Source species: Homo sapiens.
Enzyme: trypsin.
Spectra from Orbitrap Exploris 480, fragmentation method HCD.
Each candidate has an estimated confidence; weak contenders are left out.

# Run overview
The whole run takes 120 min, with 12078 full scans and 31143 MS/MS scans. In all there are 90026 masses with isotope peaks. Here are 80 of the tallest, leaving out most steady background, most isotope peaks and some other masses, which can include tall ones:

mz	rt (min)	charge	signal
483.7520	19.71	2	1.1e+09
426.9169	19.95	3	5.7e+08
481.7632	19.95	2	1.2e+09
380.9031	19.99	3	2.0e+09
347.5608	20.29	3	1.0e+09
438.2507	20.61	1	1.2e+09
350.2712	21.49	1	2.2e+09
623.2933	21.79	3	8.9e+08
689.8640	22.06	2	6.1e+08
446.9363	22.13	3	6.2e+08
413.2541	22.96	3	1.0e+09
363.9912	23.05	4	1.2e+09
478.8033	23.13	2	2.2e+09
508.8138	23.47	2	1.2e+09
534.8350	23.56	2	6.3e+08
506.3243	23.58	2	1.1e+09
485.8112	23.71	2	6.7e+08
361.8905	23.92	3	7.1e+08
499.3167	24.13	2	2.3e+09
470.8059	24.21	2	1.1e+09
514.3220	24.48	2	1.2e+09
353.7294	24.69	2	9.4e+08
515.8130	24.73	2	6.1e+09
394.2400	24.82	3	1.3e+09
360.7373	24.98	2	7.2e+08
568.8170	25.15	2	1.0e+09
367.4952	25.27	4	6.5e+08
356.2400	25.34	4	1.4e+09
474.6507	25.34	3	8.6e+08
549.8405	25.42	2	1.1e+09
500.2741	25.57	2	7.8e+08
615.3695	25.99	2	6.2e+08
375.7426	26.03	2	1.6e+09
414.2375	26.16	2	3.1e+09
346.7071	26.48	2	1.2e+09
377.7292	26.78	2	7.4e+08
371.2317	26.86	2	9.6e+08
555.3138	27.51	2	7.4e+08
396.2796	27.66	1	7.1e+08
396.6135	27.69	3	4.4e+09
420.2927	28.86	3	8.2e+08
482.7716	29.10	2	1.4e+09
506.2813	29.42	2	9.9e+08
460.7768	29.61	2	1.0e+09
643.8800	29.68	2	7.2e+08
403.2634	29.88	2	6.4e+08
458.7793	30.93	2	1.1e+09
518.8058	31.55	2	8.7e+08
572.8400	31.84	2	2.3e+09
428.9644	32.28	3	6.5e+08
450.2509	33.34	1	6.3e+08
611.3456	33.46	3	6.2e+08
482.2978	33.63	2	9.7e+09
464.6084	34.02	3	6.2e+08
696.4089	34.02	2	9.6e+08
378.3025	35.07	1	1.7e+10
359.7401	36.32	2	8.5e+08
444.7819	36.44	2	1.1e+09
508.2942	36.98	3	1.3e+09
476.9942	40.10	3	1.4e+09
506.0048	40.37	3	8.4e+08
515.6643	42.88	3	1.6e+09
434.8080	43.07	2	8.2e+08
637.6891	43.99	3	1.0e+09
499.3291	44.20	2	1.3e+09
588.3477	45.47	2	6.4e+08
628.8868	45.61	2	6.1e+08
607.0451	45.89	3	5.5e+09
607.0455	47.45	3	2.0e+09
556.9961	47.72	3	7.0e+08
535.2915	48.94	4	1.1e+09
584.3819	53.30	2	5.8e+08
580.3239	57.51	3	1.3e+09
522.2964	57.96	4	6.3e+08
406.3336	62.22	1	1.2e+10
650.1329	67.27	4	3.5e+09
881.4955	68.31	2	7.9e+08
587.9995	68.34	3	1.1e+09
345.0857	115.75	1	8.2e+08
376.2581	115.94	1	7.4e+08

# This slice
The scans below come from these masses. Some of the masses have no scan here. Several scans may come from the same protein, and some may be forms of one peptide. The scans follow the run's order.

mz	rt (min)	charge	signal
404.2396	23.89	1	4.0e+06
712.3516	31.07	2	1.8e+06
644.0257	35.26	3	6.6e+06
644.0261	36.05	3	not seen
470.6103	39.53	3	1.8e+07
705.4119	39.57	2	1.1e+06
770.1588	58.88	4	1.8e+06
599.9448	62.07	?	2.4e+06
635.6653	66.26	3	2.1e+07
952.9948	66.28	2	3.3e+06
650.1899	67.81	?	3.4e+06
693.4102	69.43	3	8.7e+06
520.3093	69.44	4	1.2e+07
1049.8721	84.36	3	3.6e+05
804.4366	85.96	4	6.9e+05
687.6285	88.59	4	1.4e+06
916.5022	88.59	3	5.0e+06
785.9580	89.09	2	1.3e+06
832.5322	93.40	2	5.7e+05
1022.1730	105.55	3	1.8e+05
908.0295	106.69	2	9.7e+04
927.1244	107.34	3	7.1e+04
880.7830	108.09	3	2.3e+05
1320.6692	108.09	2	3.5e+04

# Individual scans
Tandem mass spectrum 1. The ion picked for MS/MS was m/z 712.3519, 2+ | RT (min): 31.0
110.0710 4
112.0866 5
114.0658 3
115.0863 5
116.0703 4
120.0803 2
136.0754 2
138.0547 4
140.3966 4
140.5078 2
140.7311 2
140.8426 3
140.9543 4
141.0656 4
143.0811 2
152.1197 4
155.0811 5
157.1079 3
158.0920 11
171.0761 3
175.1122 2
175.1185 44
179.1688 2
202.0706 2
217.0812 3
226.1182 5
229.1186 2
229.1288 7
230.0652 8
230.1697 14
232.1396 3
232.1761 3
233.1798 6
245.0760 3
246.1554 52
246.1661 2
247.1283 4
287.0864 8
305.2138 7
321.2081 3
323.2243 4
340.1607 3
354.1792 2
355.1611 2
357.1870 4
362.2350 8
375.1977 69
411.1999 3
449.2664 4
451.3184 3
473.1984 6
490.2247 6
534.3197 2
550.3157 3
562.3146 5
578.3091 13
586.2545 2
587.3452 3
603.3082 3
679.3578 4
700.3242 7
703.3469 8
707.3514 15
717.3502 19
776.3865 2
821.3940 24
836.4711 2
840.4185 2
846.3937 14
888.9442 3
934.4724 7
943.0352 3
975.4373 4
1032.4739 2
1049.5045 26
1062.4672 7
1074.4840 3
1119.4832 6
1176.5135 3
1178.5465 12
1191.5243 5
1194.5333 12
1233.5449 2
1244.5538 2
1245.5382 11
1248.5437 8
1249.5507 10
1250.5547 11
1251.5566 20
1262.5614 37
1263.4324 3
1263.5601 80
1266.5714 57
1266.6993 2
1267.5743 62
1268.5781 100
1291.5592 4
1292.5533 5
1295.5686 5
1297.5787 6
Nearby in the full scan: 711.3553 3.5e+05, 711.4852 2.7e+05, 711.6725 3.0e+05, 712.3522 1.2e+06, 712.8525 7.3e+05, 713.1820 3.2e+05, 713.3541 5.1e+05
Proposed sequence: [TMTpro]-GSEENLDEAR [99%]
Source protein: Alpha-adducin (ADD1, P35611)
Ions assigned: immonium R-NH3 at 112.09, y1-H2O at 157.11, y1-NH3 at 158.09, y1 at 175.12, y2-NH3 at 229.13, y2 at 246.16, cleaved tag at 305.21, y3-H2O at 357.19, b1 at 362.24, y3 at 375.20, b2 at 449.27, y4-NH3 at 473.20, y4 at 490.22, a3 at 550.32, b3 at 578.31, y5 at 603.31, a4 at 679.36, y6-NH3 at 700.32, p-H2O^2 at 703.35, b4 at 707.35, y6 at 717.35, b5 at 821.39, y7 at 846.39, b6 at 934.47, y8 at 975.44, b7-NH3 at 1032.47, b7 at 1049.50, y9 at 1062.47, b8 at 1178.55

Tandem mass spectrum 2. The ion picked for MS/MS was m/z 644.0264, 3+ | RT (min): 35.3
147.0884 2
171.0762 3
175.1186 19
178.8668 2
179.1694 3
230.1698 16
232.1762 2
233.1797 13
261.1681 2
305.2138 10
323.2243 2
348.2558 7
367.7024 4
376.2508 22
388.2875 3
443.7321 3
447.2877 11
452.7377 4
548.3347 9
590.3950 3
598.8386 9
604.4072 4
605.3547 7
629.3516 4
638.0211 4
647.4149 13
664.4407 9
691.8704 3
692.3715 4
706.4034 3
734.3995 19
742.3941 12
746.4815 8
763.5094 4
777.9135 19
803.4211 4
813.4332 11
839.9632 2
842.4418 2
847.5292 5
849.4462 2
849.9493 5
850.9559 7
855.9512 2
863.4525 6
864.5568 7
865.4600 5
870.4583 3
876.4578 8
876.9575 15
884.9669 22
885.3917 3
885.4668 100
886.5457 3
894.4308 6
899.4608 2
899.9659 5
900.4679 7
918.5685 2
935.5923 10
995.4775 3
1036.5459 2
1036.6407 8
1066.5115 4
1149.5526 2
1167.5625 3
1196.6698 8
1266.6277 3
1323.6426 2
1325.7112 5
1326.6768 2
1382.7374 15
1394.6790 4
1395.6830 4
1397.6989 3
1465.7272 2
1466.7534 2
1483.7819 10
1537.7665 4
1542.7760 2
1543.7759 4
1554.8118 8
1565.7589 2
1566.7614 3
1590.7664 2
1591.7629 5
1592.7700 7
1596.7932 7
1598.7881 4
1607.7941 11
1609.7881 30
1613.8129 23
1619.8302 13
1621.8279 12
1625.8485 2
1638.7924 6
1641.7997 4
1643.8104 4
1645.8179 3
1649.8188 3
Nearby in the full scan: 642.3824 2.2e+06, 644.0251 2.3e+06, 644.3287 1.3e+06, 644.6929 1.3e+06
Proposed sequence: [TMTpro]-AATGEC[Carbamidomethyl]TATVGK[TMTpro]R [99%]
Source protein: Kininogen-1 (KNG1, P01042)
Ions assigned: y1 at 175.12, cleaved tag at 305.21, a1 at 348.26, b1 at 376.25, b2 at 447.29, b3 at 548.33, y2-NH3 at 590.40, y8^2 at 598.84, b4 at 605.35, p-H2O^3 at 638.02, y3-NH3 at 647.41, y3 at 664.44, y10^2 at 691.87, y10^2 M+1 at 692.37, a5 at 706.40, b5 at 734.40, y11^2 at 742.39, y4-NH3 at 746.48, y4 at 763.51, y12^2 at 777.91, y5-NH3 at 847.53, y5 at 864.56, b6 at 894.43, y6-NH3 at 918.57, y6 at 935.59, b7 at 995.48, y7 at 1036.64, b8 at 1066.51, b9-H2O at 1149.55, b9 at 1167.56, y8 at 1196.67, b10 at 1266.63, b11 at 1323.64, y9 at 1325.71, y10 at 1382.74, y11-NH3 at 1466.75, y11 at 1483.78, y12 at 1554.81

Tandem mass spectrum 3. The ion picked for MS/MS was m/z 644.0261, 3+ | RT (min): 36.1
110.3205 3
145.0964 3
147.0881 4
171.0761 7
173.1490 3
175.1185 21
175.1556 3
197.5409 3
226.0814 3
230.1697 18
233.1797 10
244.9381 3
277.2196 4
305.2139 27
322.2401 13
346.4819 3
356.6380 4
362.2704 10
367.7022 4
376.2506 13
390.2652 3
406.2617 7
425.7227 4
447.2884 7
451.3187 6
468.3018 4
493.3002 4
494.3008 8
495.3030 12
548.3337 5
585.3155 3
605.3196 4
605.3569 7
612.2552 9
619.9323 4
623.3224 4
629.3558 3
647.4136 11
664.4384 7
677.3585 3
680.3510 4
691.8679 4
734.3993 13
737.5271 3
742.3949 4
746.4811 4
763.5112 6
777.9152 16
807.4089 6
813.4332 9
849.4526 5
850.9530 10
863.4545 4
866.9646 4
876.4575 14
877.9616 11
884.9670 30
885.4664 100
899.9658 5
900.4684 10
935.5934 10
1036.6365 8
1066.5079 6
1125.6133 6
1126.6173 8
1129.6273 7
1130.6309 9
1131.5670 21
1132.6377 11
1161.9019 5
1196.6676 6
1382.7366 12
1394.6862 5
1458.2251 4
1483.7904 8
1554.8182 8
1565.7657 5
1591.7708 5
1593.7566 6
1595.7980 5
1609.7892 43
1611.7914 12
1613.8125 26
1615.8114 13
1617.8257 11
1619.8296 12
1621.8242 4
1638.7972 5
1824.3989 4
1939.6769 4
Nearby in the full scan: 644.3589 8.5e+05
The same precursor as scan 2. Shared peaks include that scan's y7, y8, y10, y10^2, y11, y11^2, y12 and y12^2.
Proposed sequence: [TMTpro]-AATGEC[Carbamidomethyl]TATVGK[TMTpro]R [99%]
Source protein: Kininogen-1 (KNG1, P01042)
Ions assigned: y1 at 175.12, cleaved tag at 305.21, b1 at 376.25, b2 at 447.29, y6^2 at 468.30, b3 at 548.33, b4 at 605.36, y3-NH3 at 647.41, y3 at 664.44, y10^2 at 691.87, b5 at 734.40, y11^2 at 742.39, y4-NH3 at 746.48, y4 at 763.51, y12^2 at 777.92, y6 at 935.59, y7 at 1036.64, b8 at 1066.51, y8 at 1196.67, y10 at 1382.74, y11 at 1483.79, y12 at 1554.82

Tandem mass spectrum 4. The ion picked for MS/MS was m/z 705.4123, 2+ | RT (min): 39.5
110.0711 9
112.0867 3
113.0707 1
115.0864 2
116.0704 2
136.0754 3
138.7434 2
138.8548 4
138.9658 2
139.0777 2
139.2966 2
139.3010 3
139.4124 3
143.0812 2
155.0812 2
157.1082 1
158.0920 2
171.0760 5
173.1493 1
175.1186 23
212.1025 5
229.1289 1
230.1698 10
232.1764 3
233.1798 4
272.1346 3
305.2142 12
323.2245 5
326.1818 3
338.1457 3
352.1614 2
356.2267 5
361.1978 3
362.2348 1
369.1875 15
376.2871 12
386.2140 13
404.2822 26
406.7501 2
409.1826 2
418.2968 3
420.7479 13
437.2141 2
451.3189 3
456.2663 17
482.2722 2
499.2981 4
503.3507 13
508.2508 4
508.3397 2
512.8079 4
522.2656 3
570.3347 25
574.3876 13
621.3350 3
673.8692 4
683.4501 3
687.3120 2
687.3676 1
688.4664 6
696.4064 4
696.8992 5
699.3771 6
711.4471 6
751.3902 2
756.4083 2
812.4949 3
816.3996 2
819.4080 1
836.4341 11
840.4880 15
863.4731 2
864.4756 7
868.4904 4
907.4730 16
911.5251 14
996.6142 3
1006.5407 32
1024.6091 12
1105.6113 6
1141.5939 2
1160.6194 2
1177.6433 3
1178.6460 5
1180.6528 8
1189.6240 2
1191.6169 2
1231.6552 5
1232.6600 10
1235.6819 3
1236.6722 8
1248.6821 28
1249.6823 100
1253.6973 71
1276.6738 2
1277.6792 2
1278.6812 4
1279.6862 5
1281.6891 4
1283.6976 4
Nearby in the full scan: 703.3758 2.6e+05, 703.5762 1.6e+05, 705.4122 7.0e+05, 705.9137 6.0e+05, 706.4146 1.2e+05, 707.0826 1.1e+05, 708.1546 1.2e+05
Proposed sequence: [TMTpro]-VVAHEALPNR [99%]
Source protein: Immunoglobulin heavy constant mu (IGHM, P01871) (or a close relative)
Ions assigned: immonium H at 110.07, immonium R-NH3 at 112.09, y1-H2O at 157.11, y1-NH3 at 158.09, y1 at 175.12, PN internal at 212.10, y2-NH3 at 272.13, cleaved tag at 305.21, AHE internal at 338.15, y3-NH3 at 369.19, a1 at 376.29, y3 at 386.21, b1 at 404.28, AHEA internal at 409.18, b5^2 at 420.75, VAHE internal at 437.21, b6^2 at 456.27, y4-NH3 at 482.27, y4 at 499.30, b2 at 503.35, b7^2 at 512.81, y5 at 570.33, b3 at 574.39, a4 at 683.45, p-H2O^2 at 696.41, p-NH3^2 at 696.90, y6 at 699.38, b4 at 711.45, a5 at 812.49, y7-NH3 at 819.41, y7 at 836.43, b5 at 840.49, y8 at 907.47, b6 at 911.53, a7 at 996.61, y9 at 1006.54, b7 at 1024.61

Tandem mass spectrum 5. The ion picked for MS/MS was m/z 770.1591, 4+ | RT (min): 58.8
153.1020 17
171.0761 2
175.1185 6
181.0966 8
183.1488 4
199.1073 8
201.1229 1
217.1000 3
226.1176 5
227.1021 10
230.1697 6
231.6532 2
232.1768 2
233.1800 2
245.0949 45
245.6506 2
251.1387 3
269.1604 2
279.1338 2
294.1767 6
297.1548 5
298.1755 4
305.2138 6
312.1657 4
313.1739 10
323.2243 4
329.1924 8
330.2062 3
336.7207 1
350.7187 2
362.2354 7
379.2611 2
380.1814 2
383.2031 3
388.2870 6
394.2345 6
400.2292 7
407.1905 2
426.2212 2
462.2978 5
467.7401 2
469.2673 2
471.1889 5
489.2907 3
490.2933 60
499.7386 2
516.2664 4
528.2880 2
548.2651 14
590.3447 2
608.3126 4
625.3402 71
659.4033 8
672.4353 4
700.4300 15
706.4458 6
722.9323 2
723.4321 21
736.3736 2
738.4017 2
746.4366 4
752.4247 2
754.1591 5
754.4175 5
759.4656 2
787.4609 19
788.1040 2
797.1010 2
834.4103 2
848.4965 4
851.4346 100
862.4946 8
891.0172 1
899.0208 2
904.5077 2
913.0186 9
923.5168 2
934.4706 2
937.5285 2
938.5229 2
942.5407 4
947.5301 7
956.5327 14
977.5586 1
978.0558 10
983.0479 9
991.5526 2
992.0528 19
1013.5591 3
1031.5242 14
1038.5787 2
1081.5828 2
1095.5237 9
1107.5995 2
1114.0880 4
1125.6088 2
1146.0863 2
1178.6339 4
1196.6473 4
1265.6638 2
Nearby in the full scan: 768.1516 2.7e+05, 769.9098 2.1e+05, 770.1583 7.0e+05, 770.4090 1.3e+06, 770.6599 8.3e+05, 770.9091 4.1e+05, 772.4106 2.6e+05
Proposed sequence: unknown

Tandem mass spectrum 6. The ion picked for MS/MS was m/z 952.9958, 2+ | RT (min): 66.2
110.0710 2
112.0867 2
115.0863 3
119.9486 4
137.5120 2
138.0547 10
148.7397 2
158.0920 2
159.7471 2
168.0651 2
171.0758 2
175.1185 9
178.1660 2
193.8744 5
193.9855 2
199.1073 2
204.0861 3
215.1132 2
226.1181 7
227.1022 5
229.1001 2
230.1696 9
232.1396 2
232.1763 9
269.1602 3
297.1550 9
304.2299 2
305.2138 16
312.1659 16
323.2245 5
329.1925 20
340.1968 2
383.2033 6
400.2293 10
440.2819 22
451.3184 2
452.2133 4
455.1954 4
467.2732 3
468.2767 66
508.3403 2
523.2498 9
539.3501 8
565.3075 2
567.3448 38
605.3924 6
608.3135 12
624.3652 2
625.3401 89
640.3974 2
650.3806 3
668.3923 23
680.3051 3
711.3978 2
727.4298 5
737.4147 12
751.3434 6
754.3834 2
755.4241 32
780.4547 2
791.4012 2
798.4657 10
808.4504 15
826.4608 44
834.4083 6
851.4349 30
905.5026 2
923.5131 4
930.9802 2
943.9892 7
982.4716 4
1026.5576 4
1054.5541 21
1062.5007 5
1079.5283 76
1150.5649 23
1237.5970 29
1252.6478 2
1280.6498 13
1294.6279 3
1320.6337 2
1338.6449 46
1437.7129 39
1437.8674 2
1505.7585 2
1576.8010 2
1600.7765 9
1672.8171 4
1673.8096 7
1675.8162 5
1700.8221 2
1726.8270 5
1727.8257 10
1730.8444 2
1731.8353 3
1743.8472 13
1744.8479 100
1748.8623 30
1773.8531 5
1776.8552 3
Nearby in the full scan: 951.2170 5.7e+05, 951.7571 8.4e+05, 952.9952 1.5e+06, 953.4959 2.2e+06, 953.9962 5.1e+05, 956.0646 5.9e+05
Proposed sequence: [TMTpro]-YVTSAPMPEPQAPGR [99%]
Source protein: Immunoglobulin heavy constant mu (IGHM, P01871) (or a close relative)
Ions assigned: immonium R-NH3 at 112.09, y1-NH3 at 158.09, y1 at 175.12, PE-CO internal at 199.11, y2-NH3 at 215.11, PQ internal at 226.12, PE internal at 227.10, PM internal at 229.10, y2 at 232.14, PQA internal at 297.16, cleaved tag at 305.21, y3-NH3 at 312.17, y3 at 329.19, y4-NH3 at 383.20, y4 at 400.23, a1 at 440.28, PEPQ internal at 452.21, PMPE internal at 455.20, b1 at 468.28, PEPQA internal at 523.25, a2 at 539.35, b2 at 567.34, y6-NH3 at 608.31, y6 at 625.34, a3 at 640.40, b3-H2O at 650.38, b3 at 668.39, PMPEPQ internal at 680.31, a4 at 727.43, b4-H2O at 737.41, y7 at 754.38, b4 at 755.42, a5 at 798.47, b5-H2O at 808.45, b5 at 826.46, y8-NH3 at 834.41, y8 at 851.43, b6-H2O at 905.50, b6 at 923.51, p-H2O^2 at 943.99, y9 at 982.47, a7 at 1026.56, b7 at 1054.55, y10-NH3 at 1062.50, y10 at 1079.53, y11 at 1150.56, y12 at 1237.60, a9 at 1252.65, b9 at 1280.65, y13-H2O at 1320.63, y13 at 1338.64, y14 at 1437.71, b11 at 1505.76, b12 at 1576.80

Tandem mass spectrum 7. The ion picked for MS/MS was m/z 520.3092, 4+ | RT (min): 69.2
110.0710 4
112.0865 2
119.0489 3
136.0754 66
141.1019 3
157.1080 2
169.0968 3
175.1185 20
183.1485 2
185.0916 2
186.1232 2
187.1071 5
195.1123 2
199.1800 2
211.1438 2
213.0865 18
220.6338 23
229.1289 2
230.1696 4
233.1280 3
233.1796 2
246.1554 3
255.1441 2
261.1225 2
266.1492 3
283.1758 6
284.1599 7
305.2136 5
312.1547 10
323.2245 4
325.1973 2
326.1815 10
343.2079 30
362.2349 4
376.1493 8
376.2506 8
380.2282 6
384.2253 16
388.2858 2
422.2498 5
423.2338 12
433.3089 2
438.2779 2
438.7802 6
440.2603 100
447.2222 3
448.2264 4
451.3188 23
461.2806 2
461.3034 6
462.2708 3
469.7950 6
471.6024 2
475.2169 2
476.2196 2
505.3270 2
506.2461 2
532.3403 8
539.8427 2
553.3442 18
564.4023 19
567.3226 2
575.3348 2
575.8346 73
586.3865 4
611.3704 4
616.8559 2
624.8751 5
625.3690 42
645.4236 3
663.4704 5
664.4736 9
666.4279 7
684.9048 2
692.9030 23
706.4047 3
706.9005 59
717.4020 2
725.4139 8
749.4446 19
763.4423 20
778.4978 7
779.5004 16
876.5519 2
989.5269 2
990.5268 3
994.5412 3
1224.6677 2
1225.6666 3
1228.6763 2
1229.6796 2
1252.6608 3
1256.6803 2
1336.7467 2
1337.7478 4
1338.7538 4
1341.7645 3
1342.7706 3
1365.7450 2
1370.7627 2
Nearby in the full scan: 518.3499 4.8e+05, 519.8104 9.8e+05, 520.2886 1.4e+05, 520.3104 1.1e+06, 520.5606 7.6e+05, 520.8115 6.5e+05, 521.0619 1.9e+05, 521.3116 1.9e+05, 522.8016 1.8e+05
Proposed sequence: [TMTpro]-GVALHRPDVYLLPPAR [99%]
Source protein: Immunoglobulin heavy constant mu (IGHM, P01871) (or a close relative)
Ions assigned: immonium H at 110.07, immonium R-NH3 at 112.09, immonium Y at 136.08, PA-CO internal at 141.10, y1-H2O at 157.11, PA internal at 169.10, y1 at 175.12, LP-CO internal at 183.15, PD-CO internal at 185.09, PP internal at 195.11, LP internal at 211.14, PD internal at 213.09, y4^2 at 220.63, y2-NH3 at 229.13, y2 at 246.16, PPA internal at 266.15, cleaved tag at 305.21, PDV internal at 312.15, y3-H2O at 325.20, y3-NH3 at 326.18, y3 at 343.21, b1 at 362.23, b8^3 at 384.23, y4-H2O at 422.25, y4-NH3 at 423.23, a2 at 433.31, y4 at 440.26, b6-NH3^2 at 461.28, b2 at 461.30, b6^2 at 469.80, b10^3 at 471.60, PDVY internal at 475.22, HRPD internal at 506.25, b3 at 532.34, y5 at 553.34, b8-NH3^2 at 567.32, b8^2 at 575.83, b9-NH3^2 at 616.86, b9^2 at 625.37, b4 at 645.42, y6 at 666.43, b10^2 at 706.90, y12^2 at 717.40, b11^2 at 763.44

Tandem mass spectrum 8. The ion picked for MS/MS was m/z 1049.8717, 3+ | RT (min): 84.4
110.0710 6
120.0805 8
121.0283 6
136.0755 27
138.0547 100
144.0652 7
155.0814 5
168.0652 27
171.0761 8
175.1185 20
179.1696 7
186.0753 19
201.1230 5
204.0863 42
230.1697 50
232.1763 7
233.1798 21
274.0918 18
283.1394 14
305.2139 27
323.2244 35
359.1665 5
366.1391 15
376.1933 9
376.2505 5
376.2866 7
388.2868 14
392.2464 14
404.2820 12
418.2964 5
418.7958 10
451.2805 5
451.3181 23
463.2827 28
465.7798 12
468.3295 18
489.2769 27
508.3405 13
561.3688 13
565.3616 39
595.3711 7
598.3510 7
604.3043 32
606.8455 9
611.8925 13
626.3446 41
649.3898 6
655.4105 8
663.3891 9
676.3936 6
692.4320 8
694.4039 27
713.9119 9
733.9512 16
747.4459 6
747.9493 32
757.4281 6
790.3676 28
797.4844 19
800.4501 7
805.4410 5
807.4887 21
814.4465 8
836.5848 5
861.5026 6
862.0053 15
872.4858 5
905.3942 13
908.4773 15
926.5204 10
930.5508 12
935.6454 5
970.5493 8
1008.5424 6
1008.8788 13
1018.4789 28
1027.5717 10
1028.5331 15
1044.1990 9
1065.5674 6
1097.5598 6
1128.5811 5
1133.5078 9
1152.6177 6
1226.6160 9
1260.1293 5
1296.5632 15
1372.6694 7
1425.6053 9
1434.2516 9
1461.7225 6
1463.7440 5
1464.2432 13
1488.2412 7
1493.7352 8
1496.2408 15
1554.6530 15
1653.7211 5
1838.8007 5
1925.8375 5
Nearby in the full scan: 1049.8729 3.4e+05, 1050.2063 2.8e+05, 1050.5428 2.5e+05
Proposed sequence: [TMTpro]-VK[TMTpro]VWTSGQVEEYDLDADDINSR [99%]
Source protein: Aquaporin-1 (AQP1, P29972)
Ions assigned: immonium Y at 136.08, y1 at 175.12, cleaved tag at 305.21, y3-NH3 at 359.17, y3 at 376.19, a1 at 376.29, b1 at 404.28, b2^2 at 418.80, b3^2 at 468.33, y4 at 489.28, b4^2 at 561.37, y5 at 604.30, b5^2 at 611.89, b6^2 at 655.41, b8^2 at 747.95, y7 at 790.37, b9^2 at 797.48, b2 at 836.58, b10^2 at 862.01, y8 at 905.39, b11^2 at 926.52, b3 at 935.65, y9 at 1018.48, p-NH3^3 at 1044.20, b13^2 at 1065.57, y10 at 1133.51, y11 at 1296.56, y21^2 at 1372.67, y12 at 1425.61, y13 at 1554.65, y14 at 1653.72, y16 at 1838.80, y17 at 1925.84

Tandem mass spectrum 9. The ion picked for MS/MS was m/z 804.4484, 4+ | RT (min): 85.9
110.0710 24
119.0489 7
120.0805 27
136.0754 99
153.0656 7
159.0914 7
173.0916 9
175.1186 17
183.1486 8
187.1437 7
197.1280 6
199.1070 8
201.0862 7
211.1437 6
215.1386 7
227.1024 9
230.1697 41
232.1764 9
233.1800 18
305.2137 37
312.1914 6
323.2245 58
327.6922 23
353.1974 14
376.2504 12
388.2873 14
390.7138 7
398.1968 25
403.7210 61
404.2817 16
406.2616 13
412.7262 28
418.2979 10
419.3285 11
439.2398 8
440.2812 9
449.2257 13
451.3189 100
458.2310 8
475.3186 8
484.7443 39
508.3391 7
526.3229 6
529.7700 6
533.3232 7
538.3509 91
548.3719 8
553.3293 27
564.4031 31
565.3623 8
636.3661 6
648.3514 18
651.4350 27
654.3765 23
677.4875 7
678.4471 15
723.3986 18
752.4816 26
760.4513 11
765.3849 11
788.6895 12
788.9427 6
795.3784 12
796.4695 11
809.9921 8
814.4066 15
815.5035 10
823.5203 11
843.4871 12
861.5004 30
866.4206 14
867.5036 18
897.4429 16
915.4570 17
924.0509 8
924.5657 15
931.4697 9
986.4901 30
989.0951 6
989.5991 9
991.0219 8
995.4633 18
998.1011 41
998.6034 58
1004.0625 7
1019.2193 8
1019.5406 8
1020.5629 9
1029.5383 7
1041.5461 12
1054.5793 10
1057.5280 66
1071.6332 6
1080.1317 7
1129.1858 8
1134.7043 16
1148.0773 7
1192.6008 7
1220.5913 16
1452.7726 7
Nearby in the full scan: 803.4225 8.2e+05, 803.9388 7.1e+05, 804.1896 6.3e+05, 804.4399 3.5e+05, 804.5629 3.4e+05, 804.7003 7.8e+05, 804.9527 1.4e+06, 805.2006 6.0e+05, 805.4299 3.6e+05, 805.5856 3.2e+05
Proposed sequence: [TMTpro]-TFTC[Carbamidomethyl]TAAYPE[Methyl]SK[TMTpro]TPLTATLSK[TMTpro] [85%]
Source protein: Immunoglobulin heavy constant alpha 1 (IGHA1, P01876)
Ions assigned: immonium F at 120.08, immonium Y at 136.08, cleaved tag at 305.21, TPL internal at 312.19, b1 at 406.26, y1 at 451.32, y2 at 538.35, b2 at 553.33, b3-H2O at 636.37, y3 at 651.44, b3 at 654.38, y4 at 752.48, PE[Methyl]SK[TMTpro] internal at 760.45, b4 at 814.41, y5 at 823.52, PE[Methyl]SK[TMTpro]T internal at 861.50, b5-H2O at 897.44, b5 at 915.46, y6 at 924.57, b6 at 986.49, y13-H2O^2 at 989.10, y13-H2O^2 M+1 at 989.60, y13^2 at 998.10, y13^2 M+1 at 998.60, a7 at 1029.54, b7 at 1057.53, y8 at 1134.70, a8 at 1192.60, b8 at 1220.59

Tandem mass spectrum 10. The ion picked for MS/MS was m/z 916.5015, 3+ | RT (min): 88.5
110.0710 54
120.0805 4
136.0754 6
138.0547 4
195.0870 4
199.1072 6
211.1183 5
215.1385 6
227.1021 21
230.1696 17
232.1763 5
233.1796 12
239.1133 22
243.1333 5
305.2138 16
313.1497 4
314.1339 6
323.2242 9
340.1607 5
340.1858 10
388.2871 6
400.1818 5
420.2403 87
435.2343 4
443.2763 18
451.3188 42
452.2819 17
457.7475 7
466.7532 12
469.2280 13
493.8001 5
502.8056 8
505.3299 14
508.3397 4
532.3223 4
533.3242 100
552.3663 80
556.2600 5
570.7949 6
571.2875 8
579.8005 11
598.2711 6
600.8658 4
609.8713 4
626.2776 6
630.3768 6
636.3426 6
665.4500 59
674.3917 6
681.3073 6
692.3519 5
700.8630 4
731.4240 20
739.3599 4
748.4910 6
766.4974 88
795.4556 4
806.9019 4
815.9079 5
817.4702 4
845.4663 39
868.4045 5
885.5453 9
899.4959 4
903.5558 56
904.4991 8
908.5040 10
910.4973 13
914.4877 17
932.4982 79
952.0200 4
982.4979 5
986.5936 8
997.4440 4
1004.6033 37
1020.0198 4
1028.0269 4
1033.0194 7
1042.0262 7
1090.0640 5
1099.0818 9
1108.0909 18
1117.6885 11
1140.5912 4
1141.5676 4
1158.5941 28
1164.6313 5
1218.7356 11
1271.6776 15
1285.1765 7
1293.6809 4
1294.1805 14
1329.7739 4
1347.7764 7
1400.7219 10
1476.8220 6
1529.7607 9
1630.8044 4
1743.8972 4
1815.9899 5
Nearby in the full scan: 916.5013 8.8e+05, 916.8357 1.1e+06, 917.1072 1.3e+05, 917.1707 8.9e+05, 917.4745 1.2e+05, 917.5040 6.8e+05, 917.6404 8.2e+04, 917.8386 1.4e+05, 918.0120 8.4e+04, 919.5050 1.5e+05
Proposed sequence: [TMTpro]-DIPTNSPELEETLTHTITK[TMTpro] [99%]
Source protein: Kininogen-1 (KNG1, P01042)
Ions assigned: immonium H at 110.07, PT internal at 199.11, TH-CO internal at 211.12, TL internal at 215.14, PE internal at 227.10, TH internal at 239.11, EL internal at 243.13, cleaved tag at 305.21, PTN internal at 313.15, SPE internal at 314.13, THT internal at 340.16, PEL internal at 340.19, PTNS internal at 400.18, b1 at 420.24, y5-H2O^2 at 443.28, y1 at 451.32, y5^2 at 452.28, PELE internal at 469.23, y6-H2O^2 at 493.80, y6^2 at 502.81, a2 at 505.33, b2 at 533.32, y2 at 552.37, PELEE internal at 598.27, y8-H2O^2 at 600.87, y8^2 at 609.87, PTNSPE internal at 626.28, b3 at 630.38, y3 at 665.45, y9^2 at 674.39, b4 at 731.42, y4-H2O at 748.49, y4 at 766.50, y11^2 at 795.46, a5 at 817.47, b5 at 845.47, y5-H2O at 885.55, y13-H2O^2 at 899.50, y5 at 903.56, a6 at 904.50, y13^2 at 908.50, p-H2O^3 at 910.50, b6-H2O at 914.49, b6 at 932.50, y14^2 at 952.02, b15-H2O^2 at 982.50, y6-H2O at 986.59, y6 at 1004.60, b16-H2O^2 at 1033.02, b16^2 at 1042.03, b17-NH3^2 at 1090.06, y17-H2O^2 at 1099.08, y17^2 at 1108.09, y7 at 1117.69, b8-H2O at 1140.59, b8-NH3 at 1141.57, b8 at 1158.59, y18^2 at 1164.63, y8 at 1218.74, b9 at 1271.68, y9-H2O at 1329.77, y9 at 1347.78, b10 at 1400.72, y10 at 1476.82, b11 at 1529.76, b12 at 1630.80, b13 at 1743.90, y13 at 1815.99

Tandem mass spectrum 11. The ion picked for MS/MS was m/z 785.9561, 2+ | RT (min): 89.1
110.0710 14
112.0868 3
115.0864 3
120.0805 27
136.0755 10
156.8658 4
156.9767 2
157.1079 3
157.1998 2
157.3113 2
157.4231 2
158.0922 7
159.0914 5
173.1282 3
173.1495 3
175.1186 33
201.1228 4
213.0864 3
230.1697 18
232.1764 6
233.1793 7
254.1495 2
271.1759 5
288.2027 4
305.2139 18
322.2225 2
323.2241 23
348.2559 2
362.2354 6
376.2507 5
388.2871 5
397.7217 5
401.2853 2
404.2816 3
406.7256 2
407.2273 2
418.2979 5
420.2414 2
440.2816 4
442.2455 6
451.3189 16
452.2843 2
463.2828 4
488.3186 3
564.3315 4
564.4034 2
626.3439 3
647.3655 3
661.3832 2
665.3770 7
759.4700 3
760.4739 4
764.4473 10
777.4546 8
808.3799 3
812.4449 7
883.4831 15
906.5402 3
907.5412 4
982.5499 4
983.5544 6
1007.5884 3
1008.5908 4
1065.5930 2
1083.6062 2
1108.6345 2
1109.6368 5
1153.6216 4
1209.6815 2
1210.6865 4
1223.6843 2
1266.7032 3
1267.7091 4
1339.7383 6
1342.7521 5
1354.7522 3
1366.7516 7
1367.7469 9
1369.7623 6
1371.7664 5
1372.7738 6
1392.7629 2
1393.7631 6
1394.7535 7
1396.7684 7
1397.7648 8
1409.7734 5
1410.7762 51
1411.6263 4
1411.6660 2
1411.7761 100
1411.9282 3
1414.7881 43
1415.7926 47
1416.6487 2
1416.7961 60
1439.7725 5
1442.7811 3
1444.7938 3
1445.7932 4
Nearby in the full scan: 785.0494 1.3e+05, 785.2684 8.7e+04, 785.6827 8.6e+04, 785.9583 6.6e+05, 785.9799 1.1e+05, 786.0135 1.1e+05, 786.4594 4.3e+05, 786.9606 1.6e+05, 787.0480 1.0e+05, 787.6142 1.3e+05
Proposed sequence: [TMTpro]-GTTTFAVTSILR [99%]
Source protein: Immunoglobulin heavy constant alpha 1 (IGHA1, P01876)
Ions assigned: immonium R-NH3 at 112.09, immonium F at 120.08, y1-H2O at 157.11, y1-NH3 at 158.09, y1 at 175.12, y2-NH3 at 271.18, y2 at 288.20, cleaved tag at 305.21, b1 at 362.24, y3 at 401.29, b2 at 463.28, y4 at 488.32, b3 at 564.33, b4-H2O at 647.37, b4 at 665.38, y7 at 759.47, b5 at 812.44, b6 at 883.48, y8 at 906.54, b7 at 982.55, y9 at 1007.59, y9 M+1 at 1008.59, b8-H2O at 1065.59, b8 at 1083.61, y10 at 1108.63, y11 at 1209.68

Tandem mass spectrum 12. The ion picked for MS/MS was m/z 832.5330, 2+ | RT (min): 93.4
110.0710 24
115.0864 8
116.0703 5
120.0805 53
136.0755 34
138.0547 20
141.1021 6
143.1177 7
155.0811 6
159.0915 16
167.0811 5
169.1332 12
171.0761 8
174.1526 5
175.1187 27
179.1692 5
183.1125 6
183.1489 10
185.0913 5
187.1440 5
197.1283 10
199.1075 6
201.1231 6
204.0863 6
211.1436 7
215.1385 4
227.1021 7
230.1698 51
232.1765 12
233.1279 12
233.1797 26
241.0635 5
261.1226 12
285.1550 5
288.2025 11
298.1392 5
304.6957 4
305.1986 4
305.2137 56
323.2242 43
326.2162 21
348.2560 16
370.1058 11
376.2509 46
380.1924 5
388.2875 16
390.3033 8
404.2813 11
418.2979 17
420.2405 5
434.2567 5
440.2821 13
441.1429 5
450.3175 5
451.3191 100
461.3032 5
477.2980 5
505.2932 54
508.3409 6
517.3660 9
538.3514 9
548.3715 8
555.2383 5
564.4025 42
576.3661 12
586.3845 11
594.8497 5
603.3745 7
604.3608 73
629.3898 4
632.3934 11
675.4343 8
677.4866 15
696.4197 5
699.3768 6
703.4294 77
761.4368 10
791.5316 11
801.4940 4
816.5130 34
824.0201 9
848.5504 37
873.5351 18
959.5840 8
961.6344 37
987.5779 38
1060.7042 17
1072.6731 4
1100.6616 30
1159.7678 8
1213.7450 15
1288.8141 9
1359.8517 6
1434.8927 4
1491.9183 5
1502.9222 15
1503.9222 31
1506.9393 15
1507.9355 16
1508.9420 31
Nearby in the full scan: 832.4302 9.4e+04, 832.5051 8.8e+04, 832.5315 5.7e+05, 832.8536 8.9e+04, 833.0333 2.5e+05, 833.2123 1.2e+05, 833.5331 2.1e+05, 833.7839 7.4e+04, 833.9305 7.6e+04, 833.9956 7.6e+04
Proposed sequence: [TMTpro]-AEVVLGNIIK[TMTpro] [99%]
Source protein: Voltage-gated potassium channel subunit beta-2 (KCNAB2, Q13303)
Ions assigned: LGN internal at 285.16, cleaved tag at 305.21, a1 at 348.26, b1 at 376.25, y1 at 451.32, a2 at 477.30, b2 at 505.29, y2 at 564.40, a3 at 576.37, b3 at 604.36, a4 at 675.43, y3 at 677.49, b4 at 703.43, y4 at 791.53, b5 at 816.51, p-NH3^2 at 824.02, y5 at 848.55, b6 at 873.54, a7 at 959.58, y6 at 961.63, b7 at 987.58, y7 at 1060.70, a8 at 1072.67, b8 at 1100.66, y8 at 1159.77, b9 at 1213.75, y9 at 1288.81

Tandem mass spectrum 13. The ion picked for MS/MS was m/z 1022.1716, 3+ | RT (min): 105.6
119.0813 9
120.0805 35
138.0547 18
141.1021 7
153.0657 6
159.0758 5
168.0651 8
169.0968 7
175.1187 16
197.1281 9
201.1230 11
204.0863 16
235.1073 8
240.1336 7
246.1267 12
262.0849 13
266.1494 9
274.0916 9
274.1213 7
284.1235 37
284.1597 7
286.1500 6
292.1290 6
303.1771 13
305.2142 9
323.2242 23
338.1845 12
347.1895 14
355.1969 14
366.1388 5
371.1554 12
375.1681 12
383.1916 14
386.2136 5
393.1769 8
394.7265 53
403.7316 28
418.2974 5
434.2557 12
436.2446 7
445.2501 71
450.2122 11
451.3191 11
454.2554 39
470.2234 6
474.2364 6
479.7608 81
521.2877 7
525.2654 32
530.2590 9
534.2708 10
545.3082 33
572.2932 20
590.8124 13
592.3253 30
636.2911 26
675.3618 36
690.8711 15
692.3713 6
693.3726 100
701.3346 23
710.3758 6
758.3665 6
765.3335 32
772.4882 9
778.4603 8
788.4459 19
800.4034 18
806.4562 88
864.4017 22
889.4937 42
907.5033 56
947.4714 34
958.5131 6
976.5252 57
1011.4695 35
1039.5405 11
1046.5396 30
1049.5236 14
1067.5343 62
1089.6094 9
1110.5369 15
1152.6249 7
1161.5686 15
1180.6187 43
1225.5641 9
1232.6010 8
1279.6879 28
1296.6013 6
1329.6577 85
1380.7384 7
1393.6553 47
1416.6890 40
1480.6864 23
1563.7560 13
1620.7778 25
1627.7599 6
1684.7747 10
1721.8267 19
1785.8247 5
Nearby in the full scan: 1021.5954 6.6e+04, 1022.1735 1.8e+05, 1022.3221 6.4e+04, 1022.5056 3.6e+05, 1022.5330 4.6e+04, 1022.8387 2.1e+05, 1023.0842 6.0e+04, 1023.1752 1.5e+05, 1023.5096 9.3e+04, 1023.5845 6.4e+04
Proposed sequence: [TMTpro]-ESATITC[Carbamidomethyl]LVTGFSPADVFVQ[Deamidated]WM[Oxidation]QR [95%]
Source protein: Immunoglobulin heavy constant mu (IGHM, P01871) (or a close relative)
Ions assigned: immonium F at 120.08, PA-CO internal at 141.10, SA internal at 159.08, PA internal at 169.10, y1 at 175.12, VT internal at 201.12, FS internal at 235.11, C[Carbamidomethyl]L-CO internal at 246.13, TC[Carbamidomethyl] internal at 262.08, C[Carbamidomethyl]L internal at 274.12, PAD internal at 284.12, y2-NH3 at 286.15, GFS internal at 292.13, y2 at 303.18, cleaved tag at 305.21, SPAD internal at 371.16, ITC[Carbamidomethyl] internal at 375.17, PADV internal at 383.19, y3-CH4SO at 386.21, TGFS internal at 393.18, b1 at 434.26, y3 at 450.21, TC[Carbamidomethyl]LV internal at 474.24, b2 at 521.29, PADVF internal at 530.26, y4-CH4SO at 572.29, b3 at 592.33, y4 at 636.29, b4-H2O at 675.36, b4 at 693.37, y5-CH4SO at 701.33, y5 at 765.33, a5 at 778.46, b5-H2O at 788.45, y6-CH4SO at 800.40, b5 at 806.46, y6 at 864.40, b6-H2O at 889.49, b6 at 907.50, y7-CH4SO at 947.47, y7 at 1011.47, a7 at 1039.54, y8-CH4SO at 1046.54, b7-H2O at 1049.52, b7 at 1067.53, y8 at 1110.54, a8 at 1152.62, y9-CH4SO at 1161.57, b8 at 1180.62, y9 at 1225.56, y10-CH4SO at 1232.60, b9 at 1279.69, y10 at 1296.60, y11-CH4SO at 1329.66, b10 at 1380.74, y11 at 1393.66, y12-CH4SO at 1416.69, y12 at 1480.69, y13-CH4SO at 1563.76, y14-CH4SO at 1620.78, y13 at 1627.76, y14 at 1684.77, y15-CH4SO at 1721.83, y15 at 1785.82

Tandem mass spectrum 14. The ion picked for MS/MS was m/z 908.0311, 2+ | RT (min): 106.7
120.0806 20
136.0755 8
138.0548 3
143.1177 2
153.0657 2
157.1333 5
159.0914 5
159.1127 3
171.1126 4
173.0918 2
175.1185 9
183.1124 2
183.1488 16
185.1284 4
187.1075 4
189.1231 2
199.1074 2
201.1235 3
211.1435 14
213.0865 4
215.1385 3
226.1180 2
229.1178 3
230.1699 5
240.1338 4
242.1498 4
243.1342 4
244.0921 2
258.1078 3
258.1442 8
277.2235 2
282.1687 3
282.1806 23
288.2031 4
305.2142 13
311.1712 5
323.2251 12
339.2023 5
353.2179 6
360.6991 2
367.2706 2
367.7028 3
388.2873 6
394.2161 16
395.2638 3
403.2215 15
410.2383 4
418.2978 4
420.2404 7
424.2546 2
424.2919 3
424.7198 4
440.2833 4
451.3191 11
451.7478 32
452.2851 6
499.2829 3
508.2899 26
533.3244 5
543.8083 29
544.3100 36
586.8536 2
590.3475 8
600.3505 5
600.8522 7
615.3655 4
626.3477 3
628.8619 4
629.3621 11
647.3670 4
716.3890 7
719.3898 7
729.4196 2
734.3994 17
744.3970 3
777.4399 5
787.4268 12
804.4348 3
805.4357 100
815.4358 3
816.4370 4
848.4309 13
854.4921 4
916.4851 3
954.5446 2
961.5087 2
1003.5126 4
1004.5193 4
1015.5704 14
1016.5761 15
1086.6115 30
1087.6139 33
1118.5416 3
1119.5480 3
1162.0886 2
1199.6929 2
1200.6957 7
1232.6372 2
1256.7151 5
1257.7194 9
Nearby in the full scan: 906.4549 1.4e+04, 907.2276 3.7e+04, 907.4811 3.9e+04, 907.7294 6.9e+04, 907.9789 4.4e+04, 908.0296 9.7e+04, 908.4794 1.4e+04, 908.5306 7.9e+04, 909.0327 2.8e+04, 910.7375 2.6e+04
Proposed sequence: [TMTpro]-DLGGSAPLAIGLSVALG [99%]
Source protein: Aquaporin-1 (AQP1, P29972)
Ions assigned: y2-H2O at 171.11, y2 at 189.12, GLS-H2O internal at 240.13, y3-H2O at 242.15, GLS internal at 258.14, APL internal at 282.18, cleaved tag at 305.21, APLA internal at 353.22, PLAI internal at 395.26, b1 at 420.24, PLAIG internal at 452.29, b2 at 533.32, b3 at 590.35, b4-H2O at 629.36, b4 at 647.37, b5-H2O at 716.39, b5 at 734.40, a6 at 777.44, b6-H2O at 787.43, b6 at 805.44, b8 at 1015.57, b8 M+1 at 1016.58, b9 at 1086.61, b9 M+1 at 1087.61, b10 at 1199.69, b11 at 1256.72

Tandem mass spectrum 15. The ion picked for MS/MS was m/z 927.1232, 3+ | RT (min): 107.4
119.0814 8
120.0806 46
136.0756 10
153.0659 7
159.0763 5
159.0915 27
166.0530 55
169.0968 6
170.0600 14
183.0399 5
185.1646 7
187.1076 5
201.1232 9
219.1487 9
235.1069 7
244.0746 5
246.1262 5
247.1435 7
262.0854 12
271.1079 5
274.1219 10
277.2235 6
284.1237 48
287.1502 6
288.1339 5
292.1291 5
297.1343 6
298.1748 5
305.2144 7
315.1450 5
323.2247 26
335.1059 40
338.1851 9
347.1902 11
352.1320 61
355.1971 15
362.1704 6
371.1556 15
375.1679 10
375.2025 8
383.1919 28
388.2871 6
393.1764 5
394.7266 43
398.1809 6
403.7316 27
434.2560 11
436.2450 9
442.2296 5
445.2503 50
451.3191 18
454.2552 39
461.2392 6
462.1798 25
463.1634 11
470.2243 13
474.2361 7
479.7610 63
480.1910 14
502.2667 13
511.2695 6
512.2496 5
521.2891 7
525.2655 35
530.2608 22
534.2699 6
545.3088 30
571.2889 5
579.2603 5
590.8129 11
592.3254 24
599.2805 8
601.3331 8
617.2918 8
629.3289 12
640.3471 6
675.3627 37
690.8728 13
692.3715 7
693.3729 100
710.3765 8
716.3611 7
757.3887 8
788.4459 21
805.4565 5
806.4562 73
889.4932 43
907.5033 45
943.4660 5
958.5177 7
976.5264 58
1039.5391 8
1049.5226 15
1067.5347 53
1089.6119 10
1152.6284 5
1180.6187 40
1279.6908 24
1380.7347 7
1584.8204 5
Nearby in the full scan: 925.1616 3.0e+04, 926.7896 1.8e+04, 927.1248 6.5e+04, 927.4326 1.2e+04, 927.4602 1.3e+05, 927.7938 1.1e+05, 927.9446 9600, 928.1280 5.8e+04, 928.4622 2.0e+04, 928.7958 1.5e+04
Compared with scan 13, this peptide measures about 285.15 Da lighter. Shared peaks include scan 13's b3, b4, b5, b6, b7, b8, b9 and b10. Shifted by that mass: that scan's y5 to 480.19 (y3 here), y6 to 579.26 (y4 here).
Proposed sequence: [TMTpro]-ESATITC[Carbamidomethyl]LVTGFSPADVFVQWM[Oxidation] [95%]
Source protein: Immunoglobulin heavy constant mu (IGHM, P01871) (or a close relative)
Ions assigned: immonium F at 120.08, SA internal at 159.08, immonium W at 159.09, y1 at 166.05, PA internal at 169.10, VT internal at 201.12, VF-CO internal at 219.15, FS internal at 235.11, TC[Carbamidomethyl]-H2O internal at 244.07, C[Carbamidomethyl]L-CO internal at 246.13, VF internal at 247.14, TC[Carbamidomethyl] internal at 262.09, C[Carbamidomethyl]L internal at 274.12, PAD internal at 284.12, QW-CO internal at 287.15, y2-CH4SO at 288.13, GFS internal at 292.13, cleaved tag at 305.21, QW internal at 315.15, y2 at 352.13, DVF internal at 362.17, SPAD internal at 371.16, ITC[Carbamidomethyl] internal at 375.17, FVQ internal at 375.20, PADV internal at 383.19, TGFS internal at 393.18, b1 at 434.26, DVFV internal at 461.24, y3-H2O at 462.18, y3-NH3 at 463.16, TC[Carbamidomethyl]LV internal at 474.24, y3 at 480.19, b2 at 521.29, PADVF internal at 530.26, y4 at 579.26, b3 at 592.33, PADVFV internal at 629.33, b4-H2O at 675.36, b4 at 693.37, b5-H2O at 788.45, b5 at 806.46, b6-H2O at 889.49, b6 at 907.50, a7 at 1039.54, b7-H2O at 1049.52, b7 at 1067.53, a8 at 1152.63, b8 at 1180.62, b9 at 1279.69, b10 at 1380.73, b12 at 1584.82

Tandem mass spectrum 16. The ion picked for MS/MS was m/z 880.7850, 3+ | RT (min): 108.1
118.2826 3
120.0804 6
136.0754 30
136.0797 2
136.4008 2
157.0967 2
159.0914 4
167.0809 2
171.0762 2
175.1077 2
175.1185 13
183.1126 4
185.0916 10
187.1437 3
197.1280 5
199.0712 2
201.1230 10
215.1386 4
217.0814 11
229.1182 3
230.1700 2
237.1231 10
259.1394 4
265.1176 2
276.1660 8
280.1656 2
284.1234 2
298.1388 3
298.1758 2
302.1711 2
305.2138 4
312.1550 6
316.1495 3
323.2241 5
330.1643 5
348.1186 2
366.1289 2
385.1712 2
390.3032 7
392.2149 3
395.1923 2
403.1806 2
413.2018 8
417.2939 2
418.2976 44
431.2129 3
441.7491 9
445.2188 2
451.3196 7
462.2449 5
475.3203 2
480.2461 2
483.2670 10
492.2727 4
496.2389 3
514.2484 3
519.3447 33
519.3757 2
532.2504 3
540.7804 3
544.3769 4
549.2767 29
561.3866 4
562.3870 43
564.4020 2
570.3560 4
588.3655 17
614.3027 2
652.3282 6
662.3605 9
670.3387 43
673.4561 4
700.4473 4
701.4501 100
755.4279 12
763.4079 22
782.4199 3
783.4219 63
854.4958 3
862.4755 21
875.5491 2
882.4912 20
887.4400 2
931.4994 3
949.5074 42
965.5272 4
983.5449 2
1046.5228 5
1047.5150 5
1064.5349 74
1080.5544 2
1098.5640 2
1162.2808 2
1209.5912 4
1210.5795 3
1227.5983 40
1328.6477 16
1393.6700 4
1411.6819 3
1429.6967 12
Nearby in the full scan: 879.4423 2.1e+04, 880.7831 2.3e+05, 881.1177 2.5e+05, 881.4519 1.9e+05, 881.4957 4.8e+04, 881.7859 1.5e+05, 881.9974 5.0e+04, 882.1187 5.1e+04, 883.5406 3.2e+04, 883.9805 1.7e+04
Proposed sequence: [TMTpro]-LTC[Trioxidation]LVTDLTTYDSVTISWTR [90%]
Source protein: Immunoglobulin heavy constant mu (IGHM, P01871) (or a close relative)
Ions assigned: immonium Y at 136.08, immonium W at 159.09, y1 at 175.12, VT-H2O internal at 183.11, LT-CO internal at 187.14, LT-H2O internal at 197.13, TD-H2O internal at 199.07, VT internal at 201.12, LT internal at 215.14, TD internal at 217.08, DL internal at 229.12, TY-CO internal at 237.12, y2-NH3 at 259.14, TY internal at 265.12, y2 at 276.17, VTD-H2O internal at 298.14, TIS internal at 302.17, cleaved tag at 305.21, TDL-H2O internal at 312.16, VTD internal at 316.15, TDL internal at 330.16, TC[Trioxidation]L-H2O internal at 348.12, TC[Trioxidation]L internal at 366.13, a1 at 390.30, DSVT internal at 403.18, b1 at 418.30, TDLT internal at 431.21, y3-NH3 at 445.22, y3 at 462.24, b2 at 519.34, y4-NH3 at 532.25, y4 at 549.28, y10^2 at 614.30, b3-H2O at 652.33, y5 at 662.36, b3 at 670.34, a4 at 755.43, y6 at 763.41, b4 at 783.42, a5 at 854.50, y7 at 862.48, b5 at 882.49, y8-H2O at 931.50, y8 at 949.51, b6-H2O at 965.53, b6 at 983.54, y9-H2O at 1046.52, y9-NH3 at 1047.52, y9 at 1064.53, b7-H2O at 1080.55, b7 at 1098.56, y10-H2O at 1209.59, y10-NH3 at 1210.58, y10 at 1227.60, y11 at 1328.65, y12-H2O at 1411.68, y12 at 1429.70

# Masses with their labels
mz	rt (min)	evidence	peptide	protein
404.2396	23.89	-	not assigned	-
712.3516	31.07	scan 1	[TMTpro]-GSEENLDEAR	ADD1
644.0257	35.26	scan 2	[TMTpro]-AATGEC[Carbamidomethyl]TATVGK[TMTpro]R	KNG1
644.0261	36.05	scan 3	[TMTpro]-AATGEC[Carbamidomethyl]TATVGK[TMTpro]R	KNG1
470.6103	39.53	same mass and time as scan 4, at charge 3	[TMTpro]-VVAHEALPNR	IGHM (or a close relative)
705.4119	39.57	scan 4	[TMTpro]-VVAHEALPNR	IGHM (or a close relative)
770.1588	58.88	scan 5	not assigned	-
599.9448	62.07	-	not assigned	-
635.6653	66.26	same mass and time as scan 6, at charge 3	[TMTpro]-YVTSAPMPEPQAPGR	IGHM (or a close relative)
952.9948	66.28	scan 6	[TMTpro]-YVTSAPMPEPQAPGR	IGHM (or a close relative)
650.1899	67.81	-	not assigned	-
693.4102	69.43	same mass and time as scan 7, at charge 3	[TMTpro]-GVALHRPDVYLLPPAR	IGHM (or a close relative)
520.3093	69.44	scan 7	[TMTpro]-GVALHRPDVYLLPPAR	IGHM (or a close relative)
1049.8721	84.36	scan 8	[TMTpro]-VK[TMTpro]VWTSGQVEEYDLDADDINSR	AQP1
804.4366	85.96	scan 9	[TMTpro]-TFTC[Carbamidomethyl]TAAYPE[Methyl]SK[TMTpro]TPLTATLSK[TMTpro]	IGHA1
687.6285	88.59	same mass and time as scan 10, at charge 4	[TMTpro]-DIPTNSPELEETLTHTITK[TMTpro]	KNG1
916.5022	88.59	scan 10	[TMTpro]-DIPTNSPELEETLTHTITK[TMTpro]	KNG1
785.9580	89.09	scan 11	[TMTpro]-GTTTFAVTSILR	IGHA1
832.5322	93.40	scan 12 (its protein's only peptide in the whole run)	[TMTpro]-AEVVLGNIIK[TMTpro]	KCNAB2 (rests on one peptide)
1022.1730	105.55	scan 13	[TMTpro]-ESATITC[Carbamidomethyl]LVTGFSPADVFVQ[Deamidated]WM[Oxidation]QR	IGHM (or a close relative)
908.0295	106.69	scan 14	[TMTpro]-DLGGSAPLAIGLSVALG	AQP1
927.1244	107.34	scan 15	[TMTpro]-ESATITC[Carbamidomethyl]LVTGFSPADVFVQWM[Oxidation]	IGHM (or a close relative)
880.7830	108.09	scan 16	[TMTpro]-LTC[Trioxidation]LVTDLTTYDSVTISWTR	IGHM (or a close relative)
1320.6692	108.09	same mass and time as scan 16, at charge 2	[TMTpro]-LTC[Trioxidation]LVTDLTTYDSVTISWTR	IGHM (or a close relative)

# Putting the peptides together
- Scans 2, 3 and 10: 2 peptides of Kininogen-1 (KNG1, P01042). These scans cover residues 102-114 and 270-288 of its 644 residues.
- Scans 4, 6, 7, 13, 15 and 16: 6 peptides of Immunoglobulin heavy constant mu (IGHM, P01871). These scans cover residues 242-261, 323-338, 345-368, 377-391 and 414-423 of its 474 residues. Each could also come from a close relative.
- Scans 8 and 14: 2 peptides of Aquaporin-1 (AQP1, P29972). These scans cover residues 163-179 and 242-263 of its 269 residues.
- Scans 9 and 11: 2 peptides of Immunoglobulin heavy constant alpha 1 (IGHA1, P01876). These scans cover residues 201-221 and 288-299 of its 398 residues.